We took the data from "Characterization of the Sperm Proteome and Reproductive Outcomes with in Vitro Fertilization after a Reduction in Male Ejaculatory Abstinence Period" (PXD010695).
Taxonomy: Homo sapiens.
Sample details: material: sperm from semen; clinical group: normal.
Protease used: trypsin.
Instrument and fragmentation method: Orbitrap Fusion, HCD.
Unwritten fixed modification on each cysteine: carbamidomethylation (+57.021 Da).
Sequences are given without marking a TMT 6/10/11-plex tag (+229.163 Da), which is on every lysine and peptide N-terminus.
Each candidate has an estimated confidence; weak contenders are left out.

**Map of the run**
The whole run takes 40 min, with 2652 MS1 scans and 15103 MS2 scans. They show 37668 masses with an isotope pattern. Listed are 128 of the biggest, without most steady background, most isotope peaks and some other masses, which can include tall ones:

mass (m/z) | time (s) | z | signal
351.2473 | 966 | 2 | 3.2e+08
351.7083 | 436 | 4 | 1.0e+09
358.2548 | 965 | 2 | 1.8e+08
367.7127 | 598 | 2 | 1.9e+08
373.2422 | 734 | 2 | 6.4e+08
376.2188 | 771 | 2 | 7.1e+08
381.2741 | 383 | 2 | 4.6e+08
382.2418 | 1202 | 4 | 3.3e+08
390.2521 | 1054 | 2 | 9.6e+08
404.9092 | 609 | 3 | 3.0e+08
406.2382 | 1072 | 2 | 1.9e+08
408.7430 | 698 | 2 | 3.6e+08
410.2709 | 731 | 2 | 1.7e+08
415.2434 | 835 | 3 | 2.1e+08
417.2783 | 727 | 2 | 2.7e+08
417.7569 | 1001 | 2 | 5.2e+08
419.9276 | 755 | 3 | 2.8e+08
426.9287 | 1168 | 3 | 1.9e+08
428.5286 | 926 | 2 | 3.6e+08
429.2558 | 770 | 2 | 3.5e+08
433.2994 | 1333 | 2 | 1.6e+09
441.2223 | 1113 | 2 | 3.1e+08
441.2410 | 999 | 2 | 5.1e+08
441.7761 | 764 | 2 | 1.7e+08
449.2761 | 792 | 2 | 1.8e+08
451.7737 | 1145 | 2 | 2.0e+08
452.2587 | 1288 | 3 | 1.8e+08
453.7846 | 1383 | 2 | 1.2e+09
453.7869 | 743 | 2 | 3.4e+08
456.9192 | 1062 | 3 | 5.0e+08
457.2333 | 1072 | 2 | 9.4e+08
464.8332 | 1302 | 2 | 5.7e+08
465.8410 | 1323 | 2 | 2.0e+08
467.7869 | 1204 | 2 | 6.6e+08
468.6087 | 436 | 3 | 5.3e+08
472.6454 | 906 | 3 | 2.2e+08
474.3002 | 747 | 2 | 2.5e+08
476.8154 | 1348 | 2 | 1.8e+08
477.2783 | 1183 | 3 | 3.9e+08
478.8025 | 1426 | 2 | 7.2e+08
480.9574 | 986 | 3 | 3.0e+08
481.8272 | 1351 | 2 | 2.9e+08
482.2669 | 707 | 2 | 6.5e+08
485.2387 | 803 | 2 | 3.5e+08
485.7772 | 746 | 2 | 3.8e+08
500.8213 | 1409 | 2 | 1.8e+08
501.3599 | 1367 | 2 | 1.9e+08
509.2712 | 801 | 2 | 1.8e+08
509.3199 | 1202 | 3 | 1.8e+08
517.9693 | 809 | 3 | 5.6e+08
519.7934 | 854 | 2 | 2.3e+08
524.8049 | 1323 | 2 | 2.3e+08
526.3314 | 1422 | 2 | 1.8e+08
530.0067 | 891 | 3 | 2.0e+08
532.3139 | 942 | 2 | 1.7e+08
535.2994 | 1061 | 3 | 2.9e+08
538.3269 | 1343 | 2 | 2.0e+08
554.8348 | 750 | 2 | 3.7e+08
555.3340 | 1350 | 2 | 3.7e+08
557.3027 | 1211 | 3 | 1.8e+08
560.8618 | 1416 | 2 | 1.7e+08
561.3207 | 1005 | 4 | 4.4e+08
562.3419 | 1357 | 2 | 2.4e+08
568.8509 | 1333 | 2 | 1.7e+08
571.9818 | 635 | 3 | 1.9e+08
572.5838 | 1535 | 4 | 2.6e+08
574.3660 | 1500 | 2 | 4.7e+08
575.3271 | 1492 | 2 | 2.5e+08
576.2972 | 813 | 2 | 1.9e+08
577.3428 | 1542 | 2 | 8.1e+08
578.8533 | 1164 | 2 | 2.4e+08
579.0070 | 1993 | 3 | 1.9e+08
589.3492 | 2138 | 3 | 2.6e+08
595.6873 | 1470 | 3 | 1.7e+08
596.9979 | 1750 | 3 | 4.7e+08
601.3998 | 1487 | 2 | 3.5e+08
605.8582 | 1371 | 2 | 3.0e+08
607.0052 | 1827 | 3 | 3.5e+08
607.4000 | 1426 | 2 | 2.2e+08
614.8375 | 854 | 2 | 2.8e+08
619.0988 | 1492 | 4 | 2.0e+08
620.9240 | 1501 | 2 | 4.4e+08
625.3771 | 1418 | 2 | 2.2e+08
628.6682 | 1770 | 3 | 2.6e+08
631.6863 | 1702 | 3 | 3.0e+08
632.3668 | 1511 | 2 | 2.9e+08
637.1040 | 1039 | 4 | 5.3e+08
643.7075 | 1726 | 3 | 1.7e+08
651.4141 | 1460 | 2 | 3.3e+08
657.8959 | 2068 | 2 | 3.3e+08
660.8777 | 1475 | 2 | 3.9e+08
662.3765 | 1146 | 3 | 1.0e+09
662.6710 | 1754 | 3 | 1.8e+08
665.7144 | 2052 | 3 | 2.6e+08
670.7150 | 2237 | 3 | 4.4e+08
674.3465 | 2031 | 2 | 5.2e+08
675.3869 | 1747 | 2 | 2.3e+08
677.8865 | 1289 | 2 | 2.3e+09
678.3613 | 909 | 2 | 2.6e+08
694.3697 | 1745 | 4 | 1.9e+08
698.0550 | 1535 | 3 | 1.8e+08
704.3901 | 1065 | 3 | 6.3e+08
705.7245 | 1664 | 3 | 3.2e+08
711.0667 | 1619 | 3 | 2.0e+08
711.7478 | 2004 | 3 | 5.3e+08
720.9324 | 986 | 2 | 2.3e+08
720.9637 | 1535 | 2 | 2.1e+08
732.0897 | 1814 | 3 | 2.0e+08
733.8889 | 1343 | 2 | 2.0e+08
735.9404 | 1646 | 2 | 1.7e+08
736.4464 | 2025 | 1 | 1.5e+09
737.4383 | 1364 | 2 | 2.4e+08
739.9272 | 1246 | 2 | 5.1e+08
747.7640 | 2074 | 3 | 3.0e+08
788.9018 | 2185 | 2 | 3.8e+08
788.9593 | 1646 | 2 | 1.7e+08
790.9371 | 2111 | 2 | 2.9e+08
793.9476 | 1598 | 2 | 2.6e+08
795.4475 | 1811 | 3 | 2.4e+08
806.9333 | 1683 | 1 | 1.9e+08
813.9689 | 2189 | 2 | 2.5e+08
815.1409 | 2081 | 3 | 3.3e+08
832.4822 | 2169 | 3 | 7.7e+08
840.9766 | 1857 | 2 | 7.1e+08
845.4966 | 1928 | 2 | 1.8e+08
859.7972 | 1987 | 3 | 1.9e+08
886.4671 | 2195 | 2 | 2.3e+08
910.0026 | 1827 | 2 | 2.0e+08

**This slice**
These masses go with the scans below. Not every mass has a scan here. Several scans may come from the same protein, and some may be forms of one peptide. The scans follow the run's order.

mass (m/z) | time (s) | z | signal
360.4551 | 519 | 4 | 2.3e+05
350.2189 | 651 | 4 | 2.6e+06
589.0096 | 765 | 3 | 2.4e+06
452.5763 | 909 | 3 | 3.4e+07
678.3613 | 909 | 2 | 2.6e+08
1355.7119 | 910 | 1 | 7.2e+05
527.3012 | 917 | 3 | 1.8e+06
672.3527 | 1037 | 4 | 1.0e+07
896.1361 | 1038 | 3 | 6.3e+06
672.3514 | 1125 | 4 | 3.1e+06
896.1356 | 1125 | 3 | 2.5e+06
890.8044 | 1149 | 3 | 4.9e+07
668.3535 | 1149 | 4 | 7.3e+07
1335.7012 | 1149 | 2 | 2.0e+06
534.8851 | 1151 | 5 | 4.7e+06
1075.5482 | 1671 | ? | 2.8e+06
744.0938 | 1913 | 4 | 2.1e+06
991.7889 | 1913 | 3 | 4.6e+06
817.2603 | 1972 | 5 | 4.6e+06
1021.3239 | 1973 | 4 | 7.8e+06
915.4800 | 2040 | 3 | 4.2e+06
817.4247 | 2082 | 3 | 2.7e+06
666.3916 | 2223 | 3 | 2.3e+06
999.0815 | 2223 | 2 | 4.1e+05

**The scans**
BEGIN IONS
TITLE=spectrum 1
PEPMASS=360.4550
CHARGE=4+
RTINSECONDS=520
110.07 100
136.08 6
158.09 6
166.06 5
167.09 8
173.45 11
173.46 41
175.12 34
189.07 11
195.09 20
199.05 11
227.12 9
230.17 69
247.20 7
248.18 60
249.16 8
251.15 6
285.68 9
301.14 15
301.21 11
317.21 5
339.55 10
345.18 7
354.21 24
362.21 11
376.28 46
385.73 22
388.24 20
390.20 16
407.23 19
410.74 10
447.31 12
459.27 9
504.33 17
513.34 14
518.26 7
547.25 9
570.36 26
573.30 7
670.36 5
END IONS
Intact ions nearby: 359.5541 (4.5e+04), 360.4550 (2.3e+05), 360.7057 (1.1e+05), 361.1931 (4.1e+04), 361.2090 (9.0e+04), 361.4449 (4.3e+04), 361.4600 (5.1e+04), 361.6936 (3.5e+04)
Assigned peaks:
376.28 → y1 +K
513.34 → y2 +H
570.36 → y3 +G
285.68 → y3^2
354.21 → y4^2 +H
390.20 → b1 +C
518.26 → b2 +Q
362.21 → a1
110.07 → Imm-H
230.17 → cleaved tag
Peptide matches:
- CQTIHGHK [0.99]

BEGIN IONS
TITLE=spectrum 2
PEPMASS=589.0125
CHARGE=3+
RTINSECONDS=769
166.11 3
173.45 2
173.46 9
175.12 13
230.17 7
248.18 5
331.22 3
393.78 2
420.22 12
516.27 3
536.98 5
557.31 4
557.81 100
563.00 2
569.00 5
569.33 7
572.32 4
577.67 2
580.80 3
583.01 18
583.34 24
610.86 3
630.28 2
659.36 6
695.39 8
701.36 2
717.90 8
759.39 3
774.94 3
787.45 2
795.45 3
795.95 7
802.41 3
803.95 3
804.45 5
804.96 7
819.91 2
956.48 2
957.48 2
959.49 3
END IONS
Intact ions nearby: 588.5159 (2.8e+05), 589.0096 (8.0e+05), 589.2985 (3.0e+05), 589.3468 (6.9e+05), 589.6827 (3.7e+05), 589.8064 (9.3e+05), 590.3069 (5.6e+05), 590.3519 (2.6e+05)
Assigned peaks:
175.12 → y1 +R
331.22 → y2 +R
166.11 → y2^2
610.86 → b6^2
717.90 → b8^2 +VD
795.95 → b9^2 +R
580.80 → y9-18^2
787.45 → b9-17^2
583.01 → precursor-18^3
583.34 → precursor-17^3
230.17 → cleaved tag
Peptide matches:
- KQVNYEVDRR [0.80]

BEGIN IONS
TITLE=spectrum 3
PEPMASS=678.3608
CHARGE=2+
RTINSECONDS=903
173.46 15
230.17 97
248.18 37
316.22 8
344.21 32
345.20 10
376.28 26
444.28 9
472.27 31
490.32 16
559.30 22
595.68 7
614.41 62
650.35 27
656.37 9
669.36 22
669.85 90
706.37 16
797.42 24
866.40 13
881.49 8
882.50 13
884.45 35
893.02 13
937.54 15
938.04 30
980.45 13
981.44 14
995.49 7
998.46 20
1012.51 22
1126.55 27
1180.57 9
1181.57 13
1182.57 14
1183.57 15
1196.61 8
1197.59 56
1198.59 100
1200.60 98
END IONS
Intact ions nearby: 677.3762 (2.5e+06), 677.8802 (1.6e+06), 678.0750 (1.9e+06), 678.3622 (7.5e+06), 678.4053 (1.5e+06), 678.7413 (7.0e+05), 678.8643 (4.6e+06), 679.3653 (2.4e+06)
Assigned peaks:
376.28 → y1 +K
490.32 → y2 +N
650.35 → y3 +C
797.42 → y4 +F
884.45 → y5 +S
1012.51 → y6 +Q
344.21 → b1 +N
472.27 → b2 +Q
559.30 → b3 +S
706.37 → b4 +F
866.40 → b5 +C
980.45 → b6 +N
995.49 → y6-17
316.22 → a1
444.28 → a2
669.36 → precursor-18^2
669.85 → precursor-17^2
230.17 → cleaved tag
Peptide matches:
- NQSFCNK [0.99]

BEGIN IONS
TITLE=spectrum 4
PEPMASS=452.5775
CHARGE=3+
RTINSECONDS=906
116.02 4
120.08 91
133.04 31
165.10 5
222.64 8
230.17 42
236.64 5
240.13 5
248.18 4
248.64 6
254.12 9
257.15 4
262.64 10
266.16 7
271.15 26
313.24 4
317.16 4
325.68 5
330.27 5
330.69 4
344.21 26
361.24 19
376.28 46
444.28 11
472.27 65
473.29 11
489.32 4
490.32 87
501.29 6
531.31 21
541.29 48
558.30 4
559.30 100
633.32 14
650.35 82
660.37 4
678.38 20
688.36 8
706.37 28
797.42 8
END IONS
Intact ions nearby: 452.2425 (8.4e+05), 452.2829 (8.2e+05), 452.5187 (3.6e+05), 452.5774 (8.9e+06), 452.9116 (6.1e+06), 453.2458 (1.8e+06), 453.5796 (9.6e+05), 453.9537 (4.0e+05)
The same neutral mass as scan 3, at another charge and at about the same time. The peaks in common include that scan's b1, b2, b3, b4, y1, y2, y3 and y4.
Assigned peaks:
376.28 → y1 +K
490.32 → y2 +N
650.35 → y3 +C
325.68 → y3^2
797.42 → y4 +F
344.21 → b1 +N
472.27 → b2 +Q
559.30 → b3 +S
706.37 → b4 +F
473.29 → y2-17
633.32 → y3-17
317.16 → y3-17^2
541.29 → b3-18
688.36 → b4-18
444.28 → a2
531.31 → a3
678.38 → a4
120.08 → Imm-F
133.04 → Imm-C(cam)
230.17 → cleaved tag
Peptide matches:
- NQSFCNK [0.99]

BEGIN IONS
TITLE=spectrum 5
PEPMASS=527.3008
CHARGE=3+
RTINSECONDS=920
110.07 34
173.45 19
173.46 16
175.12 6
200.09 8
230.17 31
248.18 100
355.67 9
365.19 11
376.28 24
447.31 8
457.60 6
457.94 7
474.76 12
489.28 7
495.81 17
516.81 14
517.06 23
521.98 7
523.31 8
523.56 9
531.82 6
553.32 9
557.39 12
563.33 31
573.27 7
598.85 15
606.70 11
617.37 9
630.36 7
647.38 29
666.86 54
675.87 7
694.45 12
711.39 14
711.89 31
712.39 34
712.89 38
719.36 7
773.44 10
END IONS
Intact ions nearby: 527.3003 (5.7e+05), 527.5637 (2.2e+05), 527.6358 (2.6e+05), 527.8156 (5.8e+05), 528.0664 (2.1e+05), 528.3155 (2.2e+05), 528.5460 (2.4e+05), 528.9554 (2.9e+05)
Assigned peaks: no ion series assigned
Peptide matches: no confident match

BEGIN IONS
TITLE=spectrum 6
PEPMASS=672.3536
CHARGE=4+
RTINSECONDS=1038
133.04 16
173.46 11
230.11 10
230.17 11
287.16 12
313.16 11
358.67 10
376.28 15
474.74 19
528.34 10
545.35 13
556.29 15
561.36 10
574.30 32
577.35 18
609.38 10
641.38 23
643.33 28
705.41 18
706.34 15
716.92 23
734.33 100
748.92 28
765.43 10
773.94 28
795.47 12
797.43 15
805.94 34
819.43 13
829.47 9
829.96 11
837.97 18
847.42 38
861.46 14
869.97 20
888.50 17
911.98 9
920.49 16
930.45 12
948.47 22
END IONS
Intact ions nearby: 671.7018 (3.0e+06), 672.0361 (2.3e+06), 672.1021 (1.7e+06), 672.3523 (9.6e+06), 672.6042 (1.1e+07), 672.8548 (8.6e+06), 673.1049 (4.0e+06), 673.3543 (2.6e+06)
Assigned peaks:
376.28 → y1 +K
577.35 → y5^2
641.38 → y6^2 +Q
705.41 → y7^2 +Q
748.92 → y8^2 +S
805.94 → y9^2 +N
869.97 → y10^2 +Q
920.49 → y11^2 +T
574.30 → b4
734.33 → b5 +C
847.42 → b6 +I
948.47 → b7 +T
545.35 → y5-64^2
609.38 → y6-64^2
716.92 → y8-64^2
773.94 → y9-64^2
797.43 → y9-17^2
837.97 → y10-64^2
861.46 → y10-17^2
888.50 → y11-64^2
911.98 → y11-17^2
556.29 → b4-18
930.45 → b7-18
706.34 → a5
819.43 → a6
230.11 → internal TQ
133.04 → Imm-C(cam)
230.17 → cleaved tag
Peptide matches:
- GEGTCITQNSQQCM(ox)LKK [0.99]

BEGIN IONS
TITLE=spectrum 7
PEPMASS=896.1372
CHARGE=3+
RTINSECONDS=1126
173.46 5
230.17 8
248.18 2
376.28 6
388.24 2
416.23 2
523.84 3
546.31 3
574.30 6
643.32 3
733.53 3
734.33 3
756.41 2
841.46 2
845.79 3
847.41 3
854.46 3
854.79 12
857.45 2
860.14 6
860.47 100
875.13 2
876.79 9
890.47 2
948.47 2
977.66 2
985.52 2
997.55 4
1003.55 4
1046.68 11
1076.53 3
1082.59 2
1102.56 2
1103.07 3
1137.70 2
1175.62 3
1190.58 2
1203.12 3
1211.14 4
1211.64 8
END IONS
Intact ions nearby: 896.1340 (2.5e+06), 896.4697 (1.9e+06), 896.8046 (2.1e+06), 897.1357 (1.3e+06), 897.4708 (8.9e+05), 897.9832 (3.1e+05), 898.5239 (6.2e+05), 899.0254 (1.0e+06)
The same neutral mass as scan 6, in a different charge state. The peaks in common include that scan's b4, b5, b6, b7 and y1.
Assigned peaks:
376.28 → y1 +K
733.53 → y2 +K
416.23 → b2 +GE
574.30 → b4 +GT
734.33 → b5 +C
847.41 → b6 +I
948.47 → b7 +T
1076.53 → b8 +Q
1190.58 → b9 +N
388.24 → a2
546.31 → a4
230.17 → cleaved tag
Peptide matches:
- GEGTCITQNSQQCM(ox)LKK [0.90]

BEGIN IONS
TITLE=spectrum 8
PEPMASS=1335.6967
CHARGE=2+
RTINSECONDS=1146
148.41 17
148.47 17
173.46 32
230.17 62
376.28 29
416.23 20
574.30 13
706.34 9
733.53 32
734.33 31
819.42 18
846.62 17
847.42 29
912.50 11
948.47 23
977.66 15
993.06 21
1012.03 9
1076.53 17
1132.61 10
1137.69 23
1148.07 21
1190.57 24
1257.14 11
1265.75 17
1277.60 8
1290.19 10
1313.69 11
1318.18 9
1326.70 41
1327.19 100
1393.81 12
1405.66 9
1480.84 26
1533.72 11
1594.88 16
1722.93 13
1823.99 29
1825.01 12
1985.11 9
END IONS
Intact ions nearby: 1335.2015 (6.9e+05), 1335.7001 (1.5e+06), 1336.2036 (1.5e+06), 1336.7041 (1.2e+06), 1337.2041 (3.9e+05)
Compared with scan 6, the neutral mass is about 16.01 Da lighter. Recurring here: scan 6's b4, b5, b6, b7 and y1. Shifted by that mass, divided by the ion's charge: that scan's y11^2 to 912.50.
Assigned peaks:
376.28 → y1 +K
733.53 → y2 +K
846.62 → y3 +L
977.66 → y4 +M
1137.69 → y5 +C
1265.75 → y6 +Q
1393.81 → y7 +Q
1480.84 → y8 +S
1594.88 → y9 +N
1722.93 → y10 +Q
1823.99 → y11 +T
912.50 → y11^2
416.23 → b2 +GE
574.30 → b4 +GT
734.33 → b5 +C
847.42 → b6 +I
948.47 → b7 +T
1076.53 → b8 +Q
1190.57 → b9 +N
1277.60 → b10 +S
1405.66 → b11 +Q
1533.72 → b12 +Q
1148.07 → b16^2
706.34 → a5
819.42 → a6
1326.70 → precursor-18^2
1327.19 → precursor-17^2
230.17 → cleaved tag
Peptide matches:
- GEGTCITQNSQQCMLKK [0.90]

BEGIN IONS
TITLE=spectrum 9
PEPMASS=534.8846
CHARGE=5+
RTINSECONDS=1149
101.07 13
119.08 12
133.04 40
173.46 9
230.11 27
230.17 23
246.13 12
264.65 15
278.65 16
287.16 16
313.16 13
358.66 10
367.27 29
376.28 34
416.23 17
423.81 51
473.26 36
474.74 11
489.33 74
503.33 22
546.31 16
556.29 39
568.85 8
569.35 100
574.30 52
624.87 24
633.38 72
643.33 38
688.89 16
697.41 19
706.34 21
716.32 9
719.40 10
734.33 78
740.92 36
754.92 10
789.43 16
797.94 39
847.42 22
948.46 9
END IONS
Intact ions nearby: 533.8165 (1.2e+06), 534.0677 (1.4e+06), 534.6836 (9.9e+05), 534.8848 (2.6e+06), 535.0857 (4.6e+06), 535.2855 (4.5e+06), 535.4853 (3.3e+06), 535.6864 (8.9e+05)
The same neutral mass as scan 8, in a different charge state and at about the same time. Shared peaks include that scan's b2, b4, b5, b6, b7 and y1.
Assigned peaks:
376.28 → y1 +K
367.27 → y2^2 +K
423.81 → y3^2 +L
489.33 → y4^2 +M
569.35 → y5^2 +C
633.38 → y6^2 +Q
697.41 → y7^2 +Q
740.92 → y8^2 +S
797.94 → y9^2 +N
416.23 → b2 +GE
473.26 → b3 +G
574.30 → b4 +T
734.33 → b5 +C
847.42 → b6 +I
948.46 → b7 +T
624.87 → y6-17^2
688.89 → y7-17^2
789.43 → y9-17^2
556.29 → b4-18
716.32 → b5-18
546.31 → a4
706.34 → a5
230.11 → internal TQ
101.07 → Imm-Q
133.04 → Imm-C(cam)
230.17 → cleaved tag
Peptide matches:
- GEGTCITQNSQQCMLKK [0.99]

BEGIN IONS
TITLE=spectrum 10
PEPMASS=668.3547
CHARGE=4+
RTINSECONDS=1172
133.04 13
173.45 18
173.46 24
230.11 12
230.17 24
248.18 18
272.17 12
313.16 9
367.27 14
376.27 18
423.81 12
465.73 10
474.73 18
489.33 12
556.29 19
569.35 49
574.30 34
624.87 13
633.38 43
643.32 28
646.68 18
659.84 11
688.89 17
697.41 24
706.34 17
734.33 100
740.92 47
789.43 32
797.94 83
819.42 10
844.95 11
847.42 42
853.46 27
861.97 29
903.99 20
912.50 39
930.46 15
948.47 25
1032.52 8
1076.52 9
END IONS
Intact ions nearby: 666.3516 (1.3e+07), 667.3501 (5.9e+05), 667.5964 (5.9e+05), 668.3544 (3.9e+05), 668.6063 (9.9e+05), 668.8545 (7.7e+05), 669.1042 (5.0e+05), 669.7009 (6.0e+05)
The same neutral mass as scan 9, at another charge and at about the same time. Shared peaks include scan 9's y2^2, y3^2, y4^2, y5^2, y6^2, y7^2, y8^2 and y9^2.
Assigned peaks:
376.27 → y1 +K
367.27 → y2^2 +K
423.81 → y3^2 +L
489.33 → y4^2 +M
569.35 → y5^2 +C
633.38 → y6^2 +Q
697.41 → y7^2 +Q
740.92 → y8^2 +S
797.94 → y9^2 +N
861.97 → y10^2 +Q
912.50 → y11^2 +T
574.30 → b4
734.33 → b5 +C
847.42 → b6 +I
948.47 → b7 +T
1076.52 → b8 +Q
624.87 → y6-17^2
688.89 → y7-17^2
789.43 → y9-17^2
853.46 → y10-17^2
903.99 → y11-17^2
556.29 → b4-18
930.46 → b7-18
706.34 → a5
819.42 → a6
230.11 → internal TQ
133.04 → Imm-C(cam)
230.17 → cleaved tag
Peptide matches:
- GEGTCITQNSQQCMLKK [0.99]

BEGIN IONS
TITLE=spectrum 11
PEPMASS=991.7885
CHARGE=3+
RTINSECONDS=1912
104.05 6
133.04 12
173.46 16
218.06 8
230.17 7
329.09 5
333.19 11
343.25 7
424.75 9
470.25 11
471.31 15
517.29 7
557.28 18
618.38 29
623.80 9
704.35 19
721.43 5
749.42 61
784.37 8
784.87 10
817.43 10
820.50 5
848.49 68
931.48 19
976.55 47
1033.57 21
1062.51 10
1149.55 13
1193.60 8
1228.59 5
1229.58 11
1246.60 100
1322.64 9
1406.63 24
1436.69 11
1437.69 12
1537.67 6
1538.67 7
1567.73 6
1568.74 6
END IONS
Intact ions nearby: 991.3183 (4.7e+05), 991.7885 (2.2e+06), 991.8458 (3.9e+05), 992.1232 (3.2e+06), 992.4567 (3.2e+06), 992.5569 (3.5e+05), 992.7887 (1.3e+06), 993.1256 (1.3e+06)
Assigned peaks:
333.19 → y3 +GTR
470.25 → y4 +H
557.28 → y5 +S
704.35 → y6 +F
817.43 → y7 +L
931.48 → y8 +N
1062.51 → y9 +M
1149.55 → y10 +S
1246.60 → y11 +P
623.80 → y11^2
1406.63 → y12 +C
1537.67 → y13 +M
343.25 → b1 +L
471.31 → b2 +Q
618.38 → b3 +F
749.42 → b4 +M
848.49 → b5 +V
976.55 → b6 +Q
1033.57 → b7 +G
1193.60 → b8 +C
1322.64 → b9 +E
1436.69 → b10 +N
1567.73 → b11 +M
1228.59 → y11-18
1229.58 → y11-17
721.43 → a4
820.50 → a5
218.06 → internal GC
104.05 → Imm-M
133.04 → Imm-C(cam)
230.17 → cleaved tag
1437.69 → b10 isotope
1538.67 → y13 isotope
1568.74 → b11 isotope
Peptide matches:
- LQFMVQGCENMCPSMNLFSHGTR [0.99]

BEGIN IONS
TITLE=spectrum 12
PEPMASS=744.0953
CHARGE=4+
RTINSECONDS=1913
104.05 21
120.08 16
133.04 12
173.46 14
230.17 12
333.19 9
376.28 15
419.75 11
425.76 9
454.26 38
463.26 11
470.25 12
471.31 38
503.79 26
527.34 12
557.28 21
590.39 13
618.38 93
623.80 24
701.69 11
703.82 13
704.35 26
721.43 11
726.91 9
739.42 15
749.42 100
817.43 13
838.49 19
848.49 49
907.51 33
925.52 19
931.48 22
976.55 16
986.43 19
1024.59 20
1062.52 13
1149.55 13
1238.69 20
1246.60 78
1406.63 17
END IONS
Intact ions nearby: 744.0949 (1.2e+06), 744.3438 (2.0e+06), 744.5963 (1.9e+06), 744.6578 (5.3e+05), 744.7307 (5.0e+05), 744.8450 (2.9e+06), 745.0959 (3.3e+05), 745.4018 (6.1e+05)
Same neutral mass as scan 11, at another charge and at about the same time. The peaks in common include scan 11's y6, y7, y8, y9, y10, y11, y11^2 and y12.
Assigned peaks:
333.19 → y3 +GTR
470.25 → y4 +H
557.28 → y5 +S
704.35 → y6 +F
817.43 → y7 +L
931.48 → y8 +N
1062.52 → y9 +M
1149.55 → y10 +S
1246.60 → y11 +P
623.80 → y11^2
1406.63 → y12 +C
703.82 → y12^2
471.31 → b2 +LQ
618.38 → b3 +F
749.42 → b4 +M
848.49 → b5 +V
976.55 → b6 +Q
590.39 → a3
721.43 → a4
104.05 → Imm-M
120.08 → Imm-F
133.04 → Imm-C(cam)
230.17 → cleaved tag
Peptide matches:
- LQFMVQGCENMCPSMNLFSHGTR [0.99]

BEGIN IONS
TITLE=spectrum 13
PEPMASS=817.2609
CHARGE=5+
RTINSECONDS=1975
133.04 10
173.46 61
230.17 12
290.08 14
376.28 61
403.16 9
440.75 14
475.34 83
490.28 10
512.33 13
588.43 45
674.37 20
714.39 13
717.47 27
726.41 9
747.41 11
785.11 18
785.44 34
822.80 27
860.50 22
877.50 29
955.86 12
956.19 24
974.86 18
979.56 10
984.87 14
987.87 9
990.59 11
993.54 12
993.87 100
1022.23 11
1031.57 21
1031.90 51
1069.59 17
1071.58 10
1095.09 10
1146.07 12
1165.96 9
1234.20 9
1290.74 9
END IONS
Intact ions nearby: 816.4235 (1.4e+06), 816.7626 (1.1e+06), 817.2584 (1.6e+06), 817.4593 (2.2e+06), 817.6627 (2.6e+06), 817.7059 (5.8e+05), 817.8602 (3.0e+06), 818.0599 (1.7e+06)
Assigned peaks:
376.28 → y1 +K
475.34 → y2 +V
588.43 → y3 +I
717.47 → y4 +E
877.50 → y5 +C
990.59 → y6 +L
674.37 → b9^2
714.39 → b14^3
747.41 → b15^3 +V
785.11 → b16^3 +L
822.80 → b17^3 +I
860.50 → b18^3 +L
955.86 → b22^3
974.86 → b23^3 +G
993.87 → b24^3 +G
1031.57 → b25^3 +I
290.08 → internal CE
403.16 → internal LCE
133.04 → Imm-C(cam)
230.17 → cleaved tag
785.44 → b16^3 isotope
956.19 → b22^3 isotope
1031.90 → b25^3 isotope
Peptide matches:
- AIMGSGKEDYTGKDVLILGGGDGGILCEIVK [0.99]

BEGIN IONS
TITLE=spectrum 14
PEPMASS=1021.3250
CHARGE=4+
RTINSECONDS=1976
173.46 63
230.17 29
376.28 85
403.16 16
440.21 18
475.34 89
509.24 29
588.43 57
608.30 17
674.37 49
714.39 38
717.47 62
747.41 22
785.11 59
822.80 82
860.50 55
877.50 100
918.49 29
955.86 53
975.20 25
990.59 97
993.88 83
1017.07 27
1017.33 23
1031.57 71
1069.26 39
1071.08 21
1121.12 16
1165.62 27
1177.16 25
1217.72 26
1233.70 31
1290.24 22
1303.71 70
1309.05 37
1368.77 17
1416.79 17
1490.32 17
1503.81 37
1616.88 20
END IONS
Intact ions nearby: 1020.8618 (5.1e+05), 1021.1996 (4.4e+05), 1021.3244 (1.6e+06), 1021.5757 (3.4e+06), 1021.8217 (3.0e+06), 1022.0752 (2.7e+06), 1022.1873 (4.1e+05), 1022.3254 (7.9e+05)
The same neutral mass as scan 13, at another charge and at about the same time. The peaks in common include that scan's b24^3, b25^3, y1, y2, y3, y4, y5 and y6.
Assigned peaks:
376.28 → y1 +K
475.34 → y2 +V
588.43 → y3 +I
717.47 → y4 +E
877.50 → y5 +C
990.59 → y6 +L
1217.72 → y9 +GGI
1503.81 → y13
1616.88 → y14 +L
674.37 → b9^2
1071.08 → b14^2
714.39 → b14^3
747.41 → b15^3 +V
1177.16 → b16^2 +L
785.11 → b16^3
1233.70 → b17^2 +I
822.80 → b17^3
1290.24 → b18^2 +L
860.50 → b18^3
955.86 → b22^3
1490.32 → b24^2 +GG
993.88 → b24^3
1031.57 → b25^3 +I
1069.26 → b26^3 +L
1165.62 → b28^3 +CE
1416.79 → y23-18^2
1017.07 → precursor-17^4
403.16 → internal LCE
230.17 → cleaved tag
1017.33 → precursor-17^4 isotope
Peptide matches:
- AIMGSGKEDYTGKDVLILGGGDGGILCEIVK [0.90]

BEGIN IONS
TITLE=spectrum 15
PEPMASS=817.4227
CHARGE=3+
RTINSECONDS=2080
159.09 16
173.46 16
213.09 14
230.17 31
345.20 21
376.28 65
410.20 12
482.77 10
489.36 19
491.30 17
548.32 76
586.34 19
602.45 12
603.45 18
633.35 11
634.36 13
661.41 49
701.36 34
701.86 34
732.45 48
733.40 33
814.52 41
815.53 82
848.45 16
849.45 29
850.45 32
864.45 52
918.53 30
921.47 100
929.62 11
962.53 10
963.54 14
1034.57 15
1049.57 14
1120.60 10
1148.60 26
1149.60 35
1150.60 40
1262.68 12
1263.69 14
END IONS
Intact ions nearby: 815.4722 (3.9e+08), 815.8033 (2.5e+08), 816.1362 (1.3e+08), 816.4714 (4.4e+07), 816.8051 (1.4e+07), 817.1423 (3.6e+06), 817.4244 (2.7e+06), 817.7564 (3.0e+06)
Assigned peaks:
376.28 → y1 +K
491.30 → y2 +D
548.32 → y3 +G
661.41 → y4 +L
732.45 → y5 +A
918.53 → y6 +W
1049.57 → y7 +M
1120.60 → y8 +A
345.20 → b1 +N(deam)
586.34 → b4 +GIA
864.45 → b6 +FM
921.47 → b7 +G
410.20 → internal PPSQ
159.09 → Imm-W
230.17 → cleaved tag
Peptide matches:
- N(deam)GIAFMGPPSQAMWALGDK [0.99]

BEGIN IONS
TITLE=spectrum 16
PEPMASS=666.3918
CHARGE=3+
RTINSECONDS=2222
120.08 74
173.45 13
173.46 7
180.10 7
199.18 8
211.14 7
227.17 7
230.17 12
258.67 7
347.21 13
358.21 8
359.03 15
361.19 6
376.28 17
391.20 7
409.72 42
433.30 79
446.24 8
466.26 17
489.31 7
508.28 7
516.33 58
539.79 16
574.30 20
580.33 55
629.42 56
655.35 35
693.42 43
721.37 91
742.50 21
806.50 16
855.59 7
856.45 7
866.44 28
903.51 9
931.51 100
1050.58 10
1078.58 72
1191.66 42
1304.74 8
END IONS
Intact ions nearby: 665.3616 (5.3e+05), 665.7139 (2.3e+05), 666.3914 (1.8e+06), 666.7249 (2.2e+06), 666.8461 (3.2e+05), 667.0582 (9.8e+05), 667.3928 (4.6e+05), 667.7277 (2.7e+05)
Assigned peaks:
376.28 → y1 +K
433.30 → y2 +G
580.33 → y3 +M(ox)
693.42 → y4 +I
347.21 → y4^2
806.50 → y5 +I
446.24 → b2 +TD
574.30 → b3 +Q
721.37 → b4 +F
931.51 → b6 +PL
1078.58 → b7 +F
1191.66 → b8 +L
1304.74 → b9 +I
516.33 → y3-64
629.42 → y4-64
742.50 → y5-64
855.59 → y6-64
903.51 → a6
1050.58 → a7
199.18 → internal LI-28
211.14 → internal PL
227.17 → internal LI
358.21 → internal FPL
120.08 → Imm-F
230.17 → cleaved tag
Peptide matches:
- TDQFPLFLIIM(ox)GK [0.99]

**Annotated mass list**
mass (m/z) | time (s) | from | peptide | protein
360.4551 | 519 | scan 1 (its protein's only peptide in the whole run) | CQTIHGHK | WDR7 (rests on one peptide)
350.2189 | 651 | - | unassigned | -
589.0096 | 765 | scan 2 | KQVNYEVDRR (uncertain) | ACACA, if the peptide is right
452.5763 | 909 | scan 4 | NQSFCNK | ACRV1
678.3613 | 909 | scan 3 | NQSFCNK | ACRV1
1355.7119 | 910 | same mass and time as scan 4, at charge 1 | NQSFCNK | ACRV1
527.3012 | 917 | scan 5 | unassigned | -
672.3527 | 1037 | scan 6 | GEGTCITQNSQQCM(ox)LKK | ACRV1
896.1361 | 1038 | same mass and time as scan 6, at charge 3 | GEGTCITQNSQQCM(ox)LKK | ACRV1
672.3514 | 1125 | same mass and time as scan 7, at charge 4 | GEGTCITQNSQQCM(ox)LKK | ACRV1
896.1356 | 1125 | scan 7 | GEGTCITQNSQQCM(ox)LKK | ACRV1
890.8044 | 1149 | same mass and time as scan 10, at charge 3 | GEGTCITQNSQQCMLKK | ACRV1
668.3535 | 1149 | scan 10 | GEGTCITQNSQQCMLKK | ACRV1
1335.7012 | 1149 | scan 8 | GEGTCITQNSQQCMLKK | ACRV1
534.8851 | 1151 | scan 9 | GEGTCITQNSQQCMLKK | ACRV1
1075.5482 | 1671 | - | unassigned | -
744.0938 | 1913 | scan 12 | LQFMVQGCENMCPSMNLFSHGTR | ACRV1
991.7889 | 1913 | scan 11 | LQFMVQGCENMCPSMNLFSHGTR | ACRV1
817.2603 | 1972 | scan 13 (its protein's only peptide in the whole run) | AIMGSGKEDYTGKDVLILGGGDGGILCEIVK | SMS (rests on one peptide)
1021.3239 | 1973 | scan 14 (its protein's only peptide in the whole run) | AIMGSGKEDYTGKDVLILGGGDGGILCEIVK | SMS (rests on one peptide)
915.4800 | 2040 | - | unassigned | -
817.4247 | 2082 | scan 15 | N(deam)GIAFMGPPSQAMWALGDK | ACACA
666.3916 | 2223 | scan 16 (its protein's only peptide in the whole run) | TDQFPLFLIIM(ox)GK | FAF1 (rests on one peptide)
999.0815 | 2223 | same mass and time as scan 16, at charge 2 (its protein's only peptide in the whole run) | TDQFPLFLIIM(ox)GK | FAF1 (rests on one peptide)

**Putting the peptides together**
- Scans 3, 4, 6, 7, 8, 9, 10, 11 and 12: 3 peptides of Acrosomal protein SP-10 (ACRV1, P26436). These scans cover residues 205-221, 228-250 and 258-264 of its 265 residues.